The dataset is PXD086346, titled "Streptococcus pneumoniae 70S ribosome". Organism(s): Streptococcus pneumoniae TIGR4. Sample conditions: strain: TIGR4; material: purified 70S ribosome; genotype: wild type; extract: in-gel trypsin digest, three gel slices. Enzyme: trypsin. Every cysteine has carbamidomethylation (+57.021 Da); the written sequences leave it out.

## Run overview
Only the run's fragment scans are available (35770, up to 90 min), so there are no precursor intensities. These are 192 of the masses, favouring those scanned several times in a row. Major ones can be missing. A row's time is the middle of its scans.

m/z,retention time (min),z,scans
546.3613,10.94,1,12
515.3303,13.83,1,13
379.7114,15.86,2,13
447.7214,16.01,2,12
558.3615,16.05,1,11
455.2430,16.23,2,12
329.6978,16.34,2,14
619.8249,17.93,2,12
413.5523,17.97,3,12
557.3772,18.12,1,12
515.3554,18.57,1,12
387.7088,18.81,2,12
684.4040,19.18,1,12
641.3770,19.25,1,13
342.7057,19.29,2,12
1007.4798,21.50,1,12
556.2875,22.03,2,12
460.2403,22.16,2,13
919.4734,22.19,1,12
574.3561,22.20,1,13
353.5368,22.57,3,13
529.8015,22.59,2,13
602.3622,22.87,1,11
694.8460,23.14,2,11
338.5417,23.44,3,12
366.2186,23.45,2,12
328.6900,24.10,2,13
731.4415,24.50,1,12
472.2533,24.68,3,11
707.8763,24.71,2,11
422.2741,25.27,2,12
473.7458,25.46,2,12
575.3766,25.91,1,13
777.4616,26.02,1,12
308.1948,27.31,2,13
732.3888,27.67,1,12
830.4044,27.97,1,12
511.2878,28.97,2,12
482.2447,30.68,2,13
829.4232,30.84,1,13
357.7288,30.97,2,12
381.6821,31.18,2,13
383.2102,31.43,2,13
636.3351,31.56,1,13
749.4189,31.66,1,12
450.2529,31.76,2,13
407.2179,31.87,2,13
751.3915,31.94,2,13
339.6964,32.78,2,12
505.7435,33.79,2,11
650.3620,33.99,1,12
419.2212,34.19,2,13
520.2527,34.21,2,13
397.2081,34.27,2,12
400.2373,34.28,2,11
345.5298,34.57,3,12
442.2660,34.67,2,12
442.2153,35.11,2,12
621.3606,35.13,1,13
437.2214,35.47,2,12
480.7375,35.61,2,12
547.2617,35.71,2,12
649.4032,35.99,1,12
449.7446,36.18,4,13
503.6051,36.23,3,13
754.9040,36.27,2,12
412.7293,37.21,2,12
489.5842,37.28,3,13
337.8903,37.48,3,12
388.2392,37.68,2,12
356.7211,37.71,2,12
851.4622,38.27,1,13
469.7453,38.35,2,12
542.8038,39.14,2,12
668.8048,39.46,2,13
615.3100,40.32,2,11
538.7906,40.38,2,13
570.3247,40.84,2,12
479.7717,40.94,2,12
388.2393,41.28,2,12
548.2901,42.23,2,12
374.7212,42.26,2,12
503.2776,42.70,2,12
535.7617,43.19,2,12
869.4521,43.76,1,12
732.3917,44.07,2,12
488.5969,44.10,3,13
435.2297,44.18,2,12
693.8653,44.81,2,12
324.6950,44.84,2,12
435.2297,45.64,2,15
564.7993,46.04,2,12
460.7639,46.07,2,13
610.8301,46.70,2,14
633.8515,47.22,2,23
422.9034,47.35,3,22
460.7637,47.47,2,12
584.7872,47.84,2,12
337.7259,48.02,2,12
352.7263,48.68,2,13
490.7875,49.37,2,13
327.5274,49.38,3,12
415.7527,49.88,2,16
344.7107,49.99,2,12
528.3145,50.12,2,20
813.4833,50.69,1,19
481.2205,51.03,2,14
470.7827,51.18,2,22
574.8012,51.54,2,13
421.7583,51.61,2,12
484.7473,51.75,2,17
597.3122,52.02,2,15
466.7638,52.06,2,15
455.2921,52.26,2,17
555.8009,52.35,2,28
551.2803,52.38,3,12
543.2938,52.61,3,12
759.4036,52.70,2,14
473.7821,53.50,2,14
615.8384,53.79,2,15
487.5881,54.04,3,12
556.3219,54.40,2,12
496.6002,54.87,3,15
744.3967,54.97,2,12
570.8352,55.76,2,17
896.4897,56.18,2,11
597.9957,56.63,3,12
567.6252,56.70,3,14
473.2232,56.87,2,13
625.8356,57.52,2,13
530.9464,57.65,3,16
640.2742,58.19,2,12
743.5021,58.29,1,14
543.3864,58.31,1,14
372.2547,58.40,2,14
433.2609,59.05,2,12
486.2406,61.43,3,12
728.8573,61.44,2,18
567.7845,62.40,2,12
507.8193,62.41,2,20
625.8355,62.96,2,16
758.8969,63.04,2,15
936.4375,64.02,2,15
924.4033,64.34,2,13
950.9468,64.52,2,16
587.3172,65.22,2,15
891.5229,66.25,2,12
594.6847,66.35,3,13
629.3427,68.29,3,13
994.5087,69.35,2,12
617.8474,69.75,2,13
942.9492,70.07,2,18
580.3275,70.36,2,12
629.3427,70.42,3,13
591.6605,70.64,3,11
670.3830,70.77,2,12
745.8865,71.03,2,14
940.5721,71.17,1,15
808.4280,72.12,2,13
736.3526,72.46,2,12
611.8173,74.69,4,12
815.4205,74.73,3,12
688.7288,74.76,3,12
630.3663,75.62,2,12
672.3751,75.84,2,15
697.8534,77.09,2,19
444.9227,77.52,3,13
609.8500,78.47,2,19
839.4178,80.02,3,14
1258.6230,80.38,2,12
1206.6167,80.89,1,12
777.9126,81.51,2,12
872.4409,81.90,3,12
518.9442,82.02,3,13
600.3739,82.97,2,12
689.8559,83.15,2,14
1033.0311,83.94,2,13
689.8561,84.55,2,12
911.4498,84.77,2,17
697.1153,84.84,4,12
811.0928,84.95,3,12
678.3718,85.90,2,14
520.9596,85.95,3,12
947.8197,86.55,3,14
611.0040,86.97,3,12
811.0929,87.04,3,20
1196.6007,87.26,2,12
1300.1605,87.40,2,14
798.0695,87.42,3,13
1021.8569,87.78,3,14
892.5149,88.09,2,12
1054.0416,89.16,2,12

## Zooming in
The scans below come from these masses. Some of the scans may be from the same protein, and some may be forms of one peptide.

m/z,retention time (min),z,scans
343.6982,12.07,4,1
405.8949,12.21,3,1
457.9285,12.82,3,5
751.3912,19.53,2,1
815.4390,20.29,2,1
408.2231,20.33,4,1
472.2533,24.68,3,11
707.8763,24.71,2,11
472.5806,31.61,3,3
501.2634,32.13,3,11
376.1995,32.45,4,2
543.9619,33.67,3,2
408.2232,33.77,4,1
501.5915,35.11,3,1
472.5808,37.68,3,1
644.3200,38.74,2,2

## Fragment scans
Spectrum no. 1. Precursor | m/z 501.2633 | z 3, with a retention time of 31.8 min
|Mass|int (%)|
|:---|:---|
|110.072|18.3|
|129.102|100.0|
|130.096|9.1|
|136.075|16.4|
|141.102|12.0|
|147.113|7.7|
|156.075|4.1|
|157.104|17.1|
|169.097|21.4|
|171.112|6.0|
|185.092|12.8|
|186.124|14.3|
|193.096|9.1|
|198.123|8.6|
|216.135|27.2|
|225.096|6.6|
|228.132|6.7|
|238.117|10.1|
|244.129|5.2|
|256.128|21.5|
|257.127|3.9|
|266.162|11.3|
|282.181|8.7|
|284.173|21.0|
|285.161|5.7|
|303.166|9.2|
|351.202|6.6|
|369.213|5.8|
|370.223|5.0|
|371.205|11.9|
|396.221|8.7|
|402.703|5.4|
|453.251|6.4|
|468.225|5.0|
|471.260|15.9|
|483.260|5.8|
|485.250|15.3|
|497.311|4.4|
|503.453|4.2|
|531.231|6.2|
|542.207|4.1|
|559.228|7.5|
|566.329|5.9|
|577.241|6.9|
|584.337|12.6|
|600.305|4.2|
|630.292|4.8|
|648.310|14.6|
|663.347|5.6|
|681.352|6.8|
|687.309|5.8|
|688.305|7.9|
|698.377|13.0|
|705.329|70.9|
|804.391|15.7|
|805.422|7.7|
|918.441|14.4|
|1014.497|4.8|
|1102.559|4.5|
Proposed peptide: SKSPALNVGYNSHK
Match confidence: 99%
Runners-up: none
From: Small ribosomal subunit protein uS12 (rpsL, P0A4A7)
Interpreted peaks: 110.072 is Imm-H, 129.102 is y1-18, 136.075 is Imm-Y, 141.102 is internal-PA-28, 147.113 is y1, 169.097 is internal-PA, 185.092 is internal-SP, 198.123 is b2-18, 216.135 is b2, 225.096 is internal-SH, 228.132 is internal-LN, 238.117 is internal-SPA-18, 256.128 is internal-SPA, 266.162 is y2-18, 282.181 is internal-PAL, 284.173 is y2, 285.161 is b3-18, 303.166 is b3, 369.213 is internal-SPAL, 371.205 is y3, 396.221 is internal-PALN, 402.703 is y7(2+), 453.251 is b5-18, 468.225 is y4-17, 471.260 is b5, 485.250 is y4, 566.329 is b6-18, 584.337 is b6, 600.305 is y11(2+), 630.292 is y5-18, 648.310 is y5, 681.352 is b7-17, 687.309 is y6-18, 688.305 is y6-17, 698.377 is b7, 705.329 is y6, 804.391 is y7, 918.441 is y8, 1014.497 is y9-17, 1102.559 is y10

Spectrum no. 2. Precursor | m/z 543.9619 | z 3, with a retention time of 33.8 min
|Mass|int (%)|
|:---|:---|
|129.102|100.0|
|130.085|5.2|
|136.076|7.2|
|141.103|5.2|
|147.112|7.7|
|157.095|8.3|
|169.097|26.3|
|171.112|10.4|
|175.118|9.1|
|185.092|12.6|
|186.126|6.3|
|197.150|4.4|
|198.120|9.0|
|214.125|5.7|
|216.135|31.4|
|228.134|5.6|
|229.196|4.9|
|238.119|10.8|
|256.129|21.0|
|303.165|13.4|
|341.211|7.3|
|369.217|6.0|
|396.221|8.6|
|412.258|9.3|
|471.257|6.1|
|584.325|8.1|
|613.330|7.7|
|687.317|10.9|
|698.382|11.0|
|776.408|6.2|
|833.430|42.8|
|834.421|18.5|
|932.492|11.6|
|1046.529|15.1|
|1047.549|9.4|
Against scan 1, this peptide measures about 128.10 Da heavier. Recurring here: that scan's b2, b3, b5, b7 and y1. Moved by the same mass: that scan's y5 to 776.408 (y6 here), y6 to 833.430 (y7 here), y7 to 932.492 (y8 here), y8 to 1046.529 (y9 here).
Proposed peptide: SKSPALNVGYNSHKK
Match confidence: 99%
Runners-up: none
From: Small ribosomal subunit protein uS12 (rpsL, P0A4A7)
Interpreted peaks: 129.102 is y1-18, 130.085 is y1-17, 136.076 is Imm-Y, 147.112 is y1, 198.120 is b2-18, 216.135 is b2, 238.119 is internal-SPA-18, 256.129 is internal-SPA, 303.165 is b3, 396.221 is internal-PALN, 471.257 is b5, 613.330 is y5, 698.382 is b7, 776.408 is y6, 833.430 is y7, 932.492 is y8, 1046.529 is y9

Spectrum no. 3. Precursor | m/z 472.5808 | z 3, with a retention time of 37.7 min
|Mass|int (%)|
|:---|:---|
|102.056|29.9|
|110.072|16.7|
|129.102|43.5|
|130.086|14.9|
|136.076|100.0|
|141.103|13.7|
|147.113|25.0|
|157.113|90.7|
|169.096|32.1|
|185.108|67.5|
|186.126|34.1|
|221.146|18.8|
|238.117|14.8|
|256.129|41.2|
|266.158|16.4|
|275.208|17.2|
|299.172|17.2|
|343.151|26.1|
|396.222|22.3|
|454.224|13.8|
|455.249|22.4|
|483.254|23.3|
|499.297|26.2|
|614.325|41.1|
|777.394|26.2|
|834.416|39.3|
Proposed peptide: SPALNVGYN(deam)SHKK
Match confidence: 99%
Runners-up: none
From: Small ribosomal subunit protein uS12 (rpsL, P0A4A7)
Interpreted peaks: 110.072 is Imm-H, 129.102 is y1-18, 130.086 is y1-17, 136.076 is Imm-Y, 141.103 is internal-PA-28, 147.113 is y1, 169.096 is internal-PA, 238.117 is b3-18, 256.129 is b3, 275.208 is y2, 299.172 is internal-ALN, 396.222 is internal-PALN, 483.254 is b5, 499.297 is y4, 614.325 is y5, 777.394 is y6, 834.416 is y7

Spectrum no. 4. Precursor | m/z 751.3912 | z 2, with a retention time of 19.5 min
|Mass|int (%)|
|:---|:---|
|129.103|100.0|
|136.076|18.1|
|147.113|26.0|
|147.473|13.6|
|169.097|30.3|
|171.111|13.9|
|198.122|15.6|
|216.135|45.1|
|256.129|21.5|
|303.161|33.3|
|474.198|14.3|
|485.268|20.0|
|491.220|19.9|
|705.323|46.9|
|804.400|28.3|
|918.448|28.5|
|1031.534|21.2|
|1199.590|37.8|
The same neutral mass as scan 1, at another charge, but 12 min earlier. The peaks in common include that scan's b2, b3, y1, y6, y7 and y8.
Proposed peptide: SKSPALNVGYNSHK
Match confidence: 99%
Runners-up: none
From: Small ribosomal subunit protein uS12 (rpsL, P0A4A7)
Interpreted peaks: 129.103 is y1-18, 136.076 is Imm-Y, 147.113 is y1, 169.097 is internal-PA, 198.122 is b2-18, 216.135 is b2, 256.129 is internal-SPA, 303.161 is b3, 705.323 is y6, 804.400 is y7, 918.448 is y8, 1031.534 is y9

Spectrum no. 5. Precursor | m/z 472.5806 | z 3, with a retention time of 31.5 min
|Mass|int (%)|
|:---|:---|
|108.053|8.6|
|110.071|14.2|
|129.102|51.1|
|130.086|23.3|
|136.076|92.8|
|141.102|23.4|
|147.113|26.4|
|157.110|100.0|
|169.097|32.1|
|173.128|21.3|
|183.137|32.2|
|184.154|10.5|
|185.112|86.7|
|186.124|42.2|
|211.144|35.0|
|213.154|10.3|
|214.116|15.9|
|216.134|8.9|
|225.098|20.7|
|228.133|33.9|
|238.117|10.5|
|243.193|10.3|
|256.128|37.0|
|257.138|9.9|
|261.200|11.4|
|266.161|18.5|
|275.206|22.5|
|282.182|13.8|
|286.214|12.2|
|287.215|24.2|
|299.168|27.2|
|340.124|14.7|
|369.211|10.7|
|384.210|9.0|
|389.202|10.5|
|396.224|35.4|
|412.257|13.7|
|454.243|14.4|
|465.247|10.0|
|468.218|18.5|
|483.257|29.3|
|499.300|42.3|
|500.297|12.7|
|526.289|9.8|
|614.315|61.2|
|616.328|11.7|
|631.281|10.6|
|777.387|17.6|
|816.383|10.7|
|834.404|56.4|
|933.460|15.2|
The same precursor as scan 3, but 6 min earlier. Shared peaks include scan 3's b3, b5, y1, y2, y4, y5, y6 and y7.
Proposed peptide: SPALNVGYN(deam)SHKK
Match confidence: 99%
Runners-up: none
From: Small ribosomal subunit protein uS12 (rpsL, P0A4A7)
Interpreted peaks: 110.071 is Imm-H, 129.102 is y1-18, 130.086 is y1-17, 136.076 is Imm-Y, 147.113 is y1, 228.133 is a3, 238.117 is b3-18, 256.128 is b3, 275.206 is y2, 282.182 is internal-PAL, 340.124 is internal-N(deam)SH, 369.211 is b4, 389.202 is y6(2+), 396.224 is internal-PALN, 465.247 is b5-18, 468.218 is internal-N(deam)SHK, 483.257 is b5, 499.300 is y4, 614.315 is y5, 616.328 is y11(2+), 777.387 is y6, 834.404 is y7

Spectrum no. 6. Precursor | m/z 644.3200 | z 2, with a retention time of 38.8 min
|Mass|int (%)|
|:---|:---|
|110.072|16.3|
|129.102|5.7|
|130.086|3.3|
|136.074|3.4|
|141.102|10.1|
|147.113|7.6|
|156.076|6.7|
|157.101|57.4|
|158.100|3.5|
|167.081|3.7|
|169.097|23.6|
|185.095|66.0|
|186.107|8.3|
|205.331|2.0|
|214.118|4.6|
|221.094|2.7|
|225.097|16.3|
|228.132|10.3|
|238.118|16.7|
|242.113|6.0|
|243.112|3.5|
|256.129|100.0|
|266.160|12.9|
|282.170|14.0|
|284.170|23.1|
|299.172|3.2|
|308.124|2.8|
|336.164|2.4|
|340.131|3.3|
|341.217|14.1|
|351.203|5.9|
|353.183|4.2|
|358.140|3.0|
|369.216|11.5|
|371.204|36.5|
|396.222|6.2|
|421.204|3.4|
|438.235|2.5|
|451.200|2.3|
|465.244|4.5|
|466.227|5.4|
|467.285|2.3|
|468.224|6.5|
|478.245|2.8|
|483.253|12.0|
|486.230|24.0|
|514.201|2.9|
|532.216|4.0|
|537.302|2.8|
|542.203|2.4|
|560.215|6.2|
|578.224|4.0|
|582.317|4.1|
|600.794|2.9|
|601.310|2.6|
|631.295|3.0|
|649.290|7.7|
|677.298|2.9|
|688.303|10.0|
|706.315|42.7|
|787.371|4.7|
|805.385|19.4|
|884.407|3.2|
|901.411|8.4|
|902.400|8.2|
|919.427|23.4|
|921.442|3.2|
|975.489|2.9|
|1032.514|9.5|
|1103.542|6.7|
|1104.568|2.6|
Against scan 5, this peptide measures about 128.09 Da lighter. Shared peaks include that scan's b3, b4, b5 and y1. Shifted by that mass: that scan's y4 to 371.204 (y3 here), y5 to 486.230 (y4 here), y6 to 649.290 (y5 here), y7 to 706.315 (y6 here).
Proposed peptide: SPALNVGYN(deam)SHK
Match confidence: 99%
Runners-up: none
From: Small ribosomal subunit protein uS12 (rpsL, P0A4A7)
Interpreted peaks: 110.072 is Imm-H, 129.102 is y1-18, 130.086 is y1-17, 136.074 is Imm-Y, 141.102 is internal-PA-28, 147.113 is y1, 167.081 is b2-18, 169.097 is internal-PA, 185.095 is b2, 214.118 is internal-NV, 221.094 is internal-GY, 225.097 is internal-SH, 228.132 is a3, 238.118 is b3-18, 256.129 is b3, 266.160 is y2-18, 284.170 is y2, 299.172 is internal-ALN, 341.217 is a4, 351.203 is b4-18, 369.216 is b4, 371.204 is y3, 396.222 is internal-PALN, 465.244 is b5-18, 466.227 is b5-17, 468.224 is y4-18, 483.253 is b5, 486.230 is y4, 582.317 is b6, 600.794 is y11(2+), 631.295 is y5-18, 649.290 is y5, 688.303 is y6-18, 706.315 is y6, 787.371 is y7-18, 805.385 is y7, 901.411 is y8-18, 902.400 is y8-17, 919.427 is y8, 1032.514 is y9, 1103.542 is y10

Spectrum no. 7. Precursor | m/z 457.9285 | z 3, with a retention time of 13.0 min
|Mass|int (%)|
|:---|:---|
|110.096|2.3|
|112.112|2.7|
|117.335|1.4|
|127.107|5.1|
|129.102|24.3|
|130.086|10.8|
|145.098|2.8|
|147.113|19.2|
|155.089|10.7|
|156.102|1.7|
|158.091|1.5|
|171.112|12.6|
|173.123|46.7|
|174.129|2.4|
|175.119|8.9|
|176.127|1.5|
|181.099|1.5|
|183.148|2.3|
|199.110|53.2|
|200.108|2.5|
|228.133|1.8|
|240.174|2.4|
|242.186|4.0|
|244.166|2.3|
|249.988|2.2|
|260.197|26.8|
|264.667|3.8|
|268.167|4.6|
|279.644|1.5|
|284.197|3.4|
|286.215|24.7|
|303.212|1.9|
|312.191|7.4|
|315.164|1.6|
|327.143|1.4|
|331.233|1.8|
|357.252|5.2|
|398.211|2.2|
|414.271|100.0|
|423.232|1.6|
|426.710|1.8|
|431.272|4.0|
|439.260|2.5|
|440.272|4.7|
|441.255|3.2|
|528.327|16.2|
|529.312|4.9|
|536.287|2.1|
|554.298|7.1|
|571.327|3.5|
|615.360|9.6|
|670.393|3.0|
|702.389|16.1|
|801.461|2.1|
Proposed peptide: KVQTNVSSPQKR
Match confidence: 99%
Runners-up: none
From: Small ribosomal subunit protein uS12 (rpsL, P0A4A7)
Interpreted peaks: 158.091 is y1-17, 175.119 is y1, 264.667 is y4(2+), 303.212 is y2, 431.272 is y3, 439.260 is b4-18, 528.327 is y4, 554.298 is b5-17, 571.327 is b5, 615.360 is y5, 670.393 is b6, 702.389 is y6, 801.461 is y7

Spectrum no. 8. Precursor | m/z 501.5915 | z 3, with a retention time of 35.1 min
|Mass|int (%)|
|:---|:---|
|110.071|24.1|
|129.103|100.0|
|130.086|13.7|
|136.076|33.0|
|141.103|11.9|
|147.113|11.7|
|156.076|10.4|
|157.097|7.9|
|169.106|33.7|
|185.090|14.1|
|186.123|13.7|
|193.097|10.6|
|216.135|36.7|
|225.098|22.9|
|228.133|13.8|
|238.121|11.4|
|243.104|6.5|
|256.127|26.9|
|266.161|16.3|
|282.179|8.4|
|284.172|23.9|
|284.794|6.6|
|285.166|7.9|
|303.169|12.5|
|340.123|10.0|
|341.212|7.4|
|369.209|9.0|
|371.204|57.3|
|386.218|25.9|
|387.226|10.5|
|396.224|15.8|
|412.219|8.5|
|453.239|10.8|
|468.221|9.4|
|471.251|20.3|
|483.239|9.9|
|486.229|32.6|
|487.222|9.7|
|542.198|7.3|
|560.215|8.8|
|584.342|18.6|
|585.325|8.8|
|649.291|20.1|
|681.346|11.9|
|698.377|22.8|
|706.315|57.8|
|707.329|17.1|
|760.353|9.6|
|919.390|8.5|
Compared with scan 1, the neutral mass is about 0.98 Da heavier. The peaks in common include scan 1's b2, b3, b5, b6, b7, y1, y2 and y3. Shifted by that mass: scan 1's y4 to 486.229, y5 to 649.291, y6 to 706.315.
Proposed peptide: SKSPALNVGYN(deam)SHK
Match confidence: 99%
Runners-up: none
From: Small ribosomal subunit protein uS12 (rpsL, P0A4A7)
Interpreted peaks: 110.071 is Imm-H, 129.103 is y1-18, 130.086 is y1-17, 136.076 is Imm-Y, 147.113 is y1, 157.097 is internal-VG, 185.090 is internal-SP, 216.135 is b2, 225.098 is internal-SH, 228.133 is internal-LN, 238.121 is internal-SPA-18, 256.127 is internal-SPA, 266.161 is y2-18, 282.179 is internal-PAL, 284.172 is y2, 303.169 is b3, 340.123 is internal-N(deam)SH, 371.204 is y3, 396.224 is internal-PALN, 453.239 is b5-18, 468.221 is y4-18, 471.251 is b5, 486.229 is y4, 584.342 is b6, 649.291 is y5, 681.346 is b7-17, 698.377 is b7, 706.315 is y6

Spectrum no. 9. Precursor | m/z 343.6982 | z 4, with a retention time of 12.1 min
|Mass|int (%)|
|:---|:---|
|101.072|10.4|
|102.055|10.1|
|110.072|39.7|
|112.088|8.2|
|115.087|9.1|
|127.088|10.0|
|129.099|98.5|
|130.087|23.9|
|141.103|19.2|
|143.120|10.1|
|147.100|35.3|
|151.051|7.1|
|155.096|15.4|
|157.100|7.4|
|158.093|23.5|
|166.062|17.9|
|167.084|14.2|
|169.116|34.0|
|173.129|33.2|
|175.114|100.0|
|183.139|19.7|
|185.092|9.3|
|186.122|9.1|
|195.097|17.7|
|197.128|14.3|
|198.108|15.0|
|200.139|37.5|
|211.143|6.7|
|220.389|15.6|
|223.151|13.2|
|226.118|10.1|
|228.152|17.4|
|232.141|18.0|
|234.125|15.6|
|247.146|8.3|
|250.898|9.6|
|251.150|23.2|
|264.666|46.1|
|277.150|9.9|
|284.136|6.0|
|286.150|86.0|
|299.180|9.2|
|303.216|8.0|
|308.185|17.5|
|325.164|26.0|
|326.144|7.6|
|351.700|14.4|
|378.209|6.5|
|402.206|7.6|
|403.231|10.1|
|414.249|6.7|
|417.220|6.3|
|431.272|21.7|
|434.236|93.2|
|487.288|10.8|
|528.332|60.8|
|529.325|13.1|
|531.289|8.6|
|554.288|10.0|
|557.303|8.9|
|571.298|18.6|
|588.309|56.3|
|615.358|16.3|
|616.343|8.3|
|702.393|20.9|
The same neutral mass as scan 7, in a different charge state. Shared peaks include scan 7's y2, y3, y4, y4(2+), y5 and y6.
Proposed peptide: KVQTNVSSPQKR
Match confidence: 90%
Runners-up: none
From: Small ribosomal subunit protein uS12 (rpsL, P0A4A7)
Interpreted peaks: 101.072 is Imm-Q, 112.088 is Imm-R-17, 158.093 is y1-17, 211.143 is b2-17, 264.666 is y4(2+), 299.180 is y5-18(2+), 303.216 is y2, 308.185 is y5(2+), 351.700 is y6(2+), 414.249 is y3-17, 431.272 is y3, 528.332 is y4, 554.288 is b5-17, 615.358 is y5, 702.393 is y6

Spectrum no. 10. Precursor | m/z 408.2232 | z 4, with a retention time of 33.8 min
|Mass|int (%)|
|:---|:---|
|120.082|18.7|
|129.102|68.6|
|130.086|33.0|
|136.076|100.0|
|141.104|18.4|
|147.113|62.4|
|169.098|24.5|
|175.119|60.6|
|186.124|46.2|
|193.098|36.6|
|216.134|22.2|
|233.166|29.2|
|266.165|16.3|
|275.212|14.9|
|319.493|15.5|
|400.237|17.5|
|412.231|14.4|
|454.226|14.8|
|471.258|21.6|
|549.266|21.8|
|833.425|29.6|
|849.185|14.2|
Same neutral mass as scan 2, at another charge and at about the same time. Recurring here: that scan's b2, b5, y1 and y7.
Proposed peptide: SKSPALNVGYNSHKK
Match confidence: 90%
Runners-up: none
From: Small ribosomal subunit protein uS12 (rpsL, P0A4A7)
Interpreted peaks: 129.102 is y1-18, 130.086 is y1-17, 136.076 is Imm-Y, 141.104 is internal-PA-28, 147.113 is y1, 169.098 is internal-PA, 216.134 is b2, 275.212 is y2, 454.226 is b5-17, 471.258 is b5, 833.425 is y7

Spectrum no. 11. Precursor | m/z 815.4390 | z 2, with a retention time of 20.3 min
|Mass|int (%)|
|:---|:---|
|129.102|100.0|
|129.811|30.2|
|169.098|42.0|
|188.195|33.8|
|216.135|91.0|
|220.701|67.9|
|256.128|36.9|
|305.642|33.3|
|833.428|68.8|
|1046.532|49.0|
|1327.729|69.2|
Same neutral mass as scan 2, in a different charge state, but 13 min earlier. The peaks in common include scan 2's b2, y7 and y9.
Proposed peptide: SKSPALNVGYNSHKK
Match confidence: 90%
Runners-up: none
From: Small ribosomal subunit protein uS12 (rpsL, P0A4A7)
Interpreted peaks: 129.102 is y1-18, 169.098 is internal-PA, 216.135 is b2, 256.128 is internal-SPA, 833.428 is y7, 1046.532 is y9, 1327.729 is y12

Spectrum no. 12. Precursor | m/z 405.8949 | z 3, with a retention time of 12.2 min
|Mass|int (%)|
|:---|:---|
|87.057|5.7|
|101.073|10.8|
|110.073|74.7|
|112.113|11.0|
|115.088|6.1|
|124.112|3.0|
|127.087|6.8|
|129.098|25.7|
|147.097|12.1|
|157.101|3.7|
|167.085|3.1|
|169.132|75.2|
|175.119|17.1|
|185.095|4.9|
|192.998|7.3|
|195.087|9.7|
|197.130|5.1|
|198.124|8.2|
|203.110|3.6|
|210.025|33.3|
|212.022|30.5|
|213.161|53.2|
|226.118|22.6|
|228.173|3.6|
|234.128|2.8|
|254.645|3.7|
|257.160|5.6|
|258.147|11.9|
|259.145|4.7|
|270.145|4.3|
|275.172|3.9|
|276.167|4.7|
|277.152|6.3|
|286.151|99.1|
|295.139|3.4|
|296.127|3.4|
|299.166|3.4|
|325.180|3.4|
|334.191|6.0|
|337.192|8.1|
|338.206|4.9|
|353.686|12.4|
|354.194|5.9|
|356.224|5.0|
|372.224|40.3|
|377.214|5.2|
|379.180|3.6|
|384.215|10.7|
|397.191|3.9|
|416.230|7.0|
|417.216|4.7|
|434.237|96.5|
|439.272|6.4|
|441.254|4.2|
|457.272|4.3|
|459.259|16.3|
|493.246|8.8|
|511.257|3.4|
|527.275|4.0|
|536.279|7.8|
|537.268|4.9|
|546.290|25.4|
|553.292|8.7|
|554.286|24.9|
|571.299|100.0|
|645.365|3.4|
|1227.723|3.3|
Relative to scan 7, this peptide measures about 156.10 Da lighter. Shifted by that mass: scan 7's y3 to 275.172 (y2 here), y4 to 372.224 (y3 here), y5 to 459.259 (y4 here), y6 to 546.290 (y5 here), y7 to 645.365 (y6 here).
Proposed peptide: KVQTNVSSPQK
Match confidence: 90%
Runners-up: none
From: Small ribosomal subunit protein uS12 (rpsL, P0A4A7)
Interpreted peaks: 87.057 is Imm-N, 101.073 is Imm-Q, 228.173 is b2, 257.160 is y2-18, 258.147 is y2-17, 275.172 is y2, 356.224 is b3, 372.224 is y3, 439.272 is b4-18, 441.254 is y4-18, 457.272 is b4, 459.259 is y4, 546.290 is y5, 554.286 is b5-17, 645.365 is y6

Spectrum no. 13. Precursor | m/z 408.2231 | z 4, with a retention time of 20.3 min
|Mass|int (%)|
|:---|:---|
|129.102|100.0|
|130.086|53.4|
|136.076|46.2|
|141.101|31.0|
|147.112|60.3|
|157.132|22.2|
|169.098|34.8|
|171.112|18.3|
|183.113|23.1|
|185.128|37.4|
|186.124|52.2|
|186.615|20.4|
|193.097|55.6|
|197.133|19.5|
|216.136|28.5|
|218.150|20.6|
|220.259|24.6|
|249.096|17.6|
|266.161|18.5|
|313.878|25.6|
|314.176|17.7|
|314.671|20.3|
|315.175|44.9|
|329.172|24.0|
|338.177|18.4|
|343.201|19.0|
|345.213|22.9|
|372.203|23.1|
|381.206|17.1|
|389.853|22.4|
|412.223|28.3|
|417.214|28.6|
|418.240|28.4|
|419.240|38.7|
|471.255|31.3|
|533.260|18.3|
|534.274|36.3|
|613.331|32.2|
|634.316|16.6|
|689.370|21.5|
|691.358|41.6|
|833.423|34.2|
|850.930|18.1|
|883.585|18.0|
Same precursor as scan 10, but 13 min earlier. Shared peaks include scan 10's b2, b5, y1 and y7.
Proposed peptide: SKSPALNVGYNSHKK
Match confidence: 90%
Runners-up: none
From: Small ribosomal subunit protein uS12 (rpsL, P0A4A7)
Interpreted peaks: 129.102 is y1-18, 130.086 is y1-17, 136.076 is Imm-Y, 147.112 is y1, 216.136 is b2, 417.214 is y7(2+), 471.255 is b5, 613.331 is y5, 833.423 is y7

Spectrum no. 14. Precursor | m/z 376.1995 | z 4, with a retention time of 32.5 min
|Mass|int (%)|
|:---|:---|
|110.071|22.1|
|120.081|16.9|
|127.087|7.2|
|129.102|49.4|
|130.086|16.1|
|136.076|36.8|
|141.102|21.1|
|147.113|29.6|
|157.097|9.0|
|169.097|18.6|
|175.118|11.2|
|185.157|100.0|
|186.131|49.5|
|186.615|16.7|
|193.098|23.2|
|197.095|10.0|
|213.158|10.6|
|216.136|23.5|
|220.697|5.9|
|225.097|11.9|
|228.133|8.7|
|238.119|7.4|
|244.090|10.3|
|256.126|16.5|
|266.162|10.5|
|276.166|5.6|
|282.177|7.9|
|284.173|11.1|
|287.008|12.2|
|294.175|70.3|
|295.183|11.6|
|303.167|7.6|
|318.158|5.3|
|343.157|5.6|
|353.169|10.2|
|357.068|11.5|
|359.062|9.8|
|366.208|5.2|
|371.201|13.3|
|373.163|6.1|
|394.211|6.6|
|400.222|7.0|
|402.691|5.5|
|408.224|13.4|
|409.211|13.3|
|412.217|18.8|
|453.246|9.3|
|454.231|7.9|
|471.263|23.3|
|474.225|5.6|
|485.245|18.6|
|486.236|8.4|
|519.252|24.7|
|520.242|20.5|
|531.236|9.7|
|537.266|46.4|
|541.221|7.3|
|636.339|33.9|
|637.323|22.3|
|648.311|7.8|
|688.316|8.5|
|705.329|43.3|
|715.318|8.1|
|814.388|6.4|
Same neutral mass as scan 1, at another charge. Recurring here: that scan's b3, b5, y1, y2, y3, y4, y5 and y6.
Proposed peptide: SKSPALNVGYNSHK
Match confidence: 99%
Runners-up: none
From: Small ribosomal subunit protein uS12 (rpsL, P0A4A7)
Interpreted peaks: 110.071 is Imm-H, 129.102 is y1-18, 130.086 is y1-17, 136.076 is Imm-Y, 147.113 is y1, 216.136 is b2, 266.162 is y2-18, 284.173 is y2, 303.167 is b3, 353.169 is y6(2+), 371.201 is y3, 400.222 is b4, 453.246 is b5-18, 454.231 is b5-17, 471.263 is b5, 485.245 is y4, 648.311 is y5, 688.316 is y6-17, 705.329 is y6

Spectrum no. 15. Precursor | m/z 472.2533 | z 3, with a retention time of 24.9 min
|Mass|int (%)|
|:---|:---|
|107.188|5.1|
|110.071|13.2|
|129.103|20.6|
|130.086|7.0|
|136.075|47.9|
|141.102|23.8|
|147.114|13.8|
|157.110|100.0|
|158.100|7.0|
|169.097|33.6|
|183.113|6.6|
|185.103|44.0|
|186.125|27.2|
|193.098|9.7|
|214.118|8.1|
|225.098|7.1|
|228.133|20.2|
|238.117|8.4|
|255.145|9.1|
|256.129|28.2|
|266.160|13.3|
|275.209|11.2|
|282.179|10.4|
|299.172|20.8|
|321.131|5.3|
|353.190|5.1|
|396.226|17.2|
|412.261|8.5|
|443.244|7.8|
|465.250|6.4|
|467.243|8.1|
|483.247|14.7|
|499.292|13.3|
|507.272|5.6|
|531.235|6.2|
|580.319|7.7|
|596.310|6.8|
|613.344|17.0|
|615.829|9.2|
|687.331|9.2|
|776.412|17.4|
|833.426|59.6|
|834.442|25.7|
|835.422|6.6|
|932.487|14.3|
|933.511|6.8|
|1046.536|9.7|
Relative to scan 5, this peptide measures about 0.98 Da lighter. The peaks in common include that scan's b3, b5, y1, y2 and y4. Shifted by that mass, divided by the ion's charge: scan 5's y5 to 613.344, y6 to 776.412, y7 to 833.426, y11(2+) to 615.829.
Proposed peptide: SPALNVGYNSHKK
Match confidence: 99%
Runners-up: none
From: Small ribosomal subunit protein uS12 (rpsL, P0A4A7)
Interpreted peaks: 110.071 is Imm-H, 129.103 is y1-18, 130.086 is y1-17, 136.075 is Imm-Y, 141.102 is internal-PA-28, 147.114 is y1, 169.097 is internal-PA, 186.125 is internal-NV-28, 214.118 is internal-NV, 225.098 is internal-SH, 228.133 is a3, 238.117 is b3-18, 256.129 is b3, 266.160 is internal-HK, 275.209 is y2, 282.179 is internal-PAL, 299.172 is internal-ALN, 353.190 is internal-SHK, 396.226 is internal-PALN, 412.261 is y3, 443.244 is y12(3+), 465.250 is b5-18, 483.247 is b5, 499.292 is y4, 580.319 is y10(2+), 596.310 is y5-17, 613.344 is y5, 615.829 is y11(2+), 776.412 is y6, 833.426 is y7, 932.487 is y8, 1046.536 is y9

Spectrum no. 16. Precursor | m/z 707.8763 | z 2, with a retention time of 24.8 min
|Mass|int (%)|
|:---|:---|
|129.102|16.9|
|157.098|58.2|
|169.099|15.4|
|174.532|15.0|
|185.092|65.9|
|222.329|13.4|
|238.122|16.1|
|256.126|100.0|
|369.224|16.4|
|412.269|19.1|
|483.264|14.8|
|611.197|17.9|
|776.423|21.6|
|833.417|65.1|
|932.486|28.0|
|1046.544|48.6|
The same neutral mass as scan 15, at another charge and at about the same time. Shared peaks include scan 15's b3, y3, y7, y8 and y9.
Proposed peptide: SPALNVGYNSHKK
Match confidence: 99%
Runners-up: none
From: Small ribosomal subunit protein uS12 (rpsL, P0A4A7)
Interpreted peaks: 129.102 is y1-18, 157.098 is a2, 169.099 is internal-PA, 185.092 is b2, 238.122 is b3-18, 256.126 is b3, 412.269 is y3, 483.264 is b5, 833.417 is y7, 932.486 is y8, 1046.544 is y9

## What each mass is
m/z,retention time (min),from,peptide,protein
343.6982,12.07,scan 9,KVQTNVSSPQKR,rpsL
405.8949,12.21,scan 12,KVQTNVSSPQK,rpsL
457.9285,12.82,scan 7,KVQTNVSSPQKR,rpsL
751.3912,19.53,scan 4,SKSPALNVGYNSHK,rpsL
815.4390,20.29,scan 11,SKSPALNVGYNSHKK,rpsL
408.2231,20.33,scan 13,SKSPALNVGYNSHKK,rpsL
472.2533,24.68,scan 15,SPALNVGYNSHKK,rpsL
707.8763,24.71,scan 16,SPALNVGYNSHKK,rpsL
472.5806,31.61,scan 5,SPALNVGYN(deam)SHKK,rpsL
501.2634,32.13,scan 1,SKSPALNVGYNSHK,rpsL
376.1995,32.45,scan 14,SKSPALNVGYNSHK,rpsL
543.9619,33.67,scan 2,SKSPALNVGYNSHKK,rpsL
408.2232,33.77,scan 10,SKSPALNVGYNSHKK,rpsL
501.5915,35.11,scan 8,SKSPALNVGYN(deam)SHK,rpsL
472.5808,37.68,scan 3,SPALNVGYN(deam)SHKK,rpsL
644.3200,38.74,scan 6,SPALNVGYN(deam)SHK,rpsL

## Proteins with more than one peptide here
- Scans 1, 2, 3, 4, 5, 6, 7, 8, 9, 10, 11, 12, 13, 14, 15 and 16: 6 peptides of Small ribosomal subunit protein uS12 (rpsL, P0A4A7). These scans cover residues 19-44 of its 137 residues.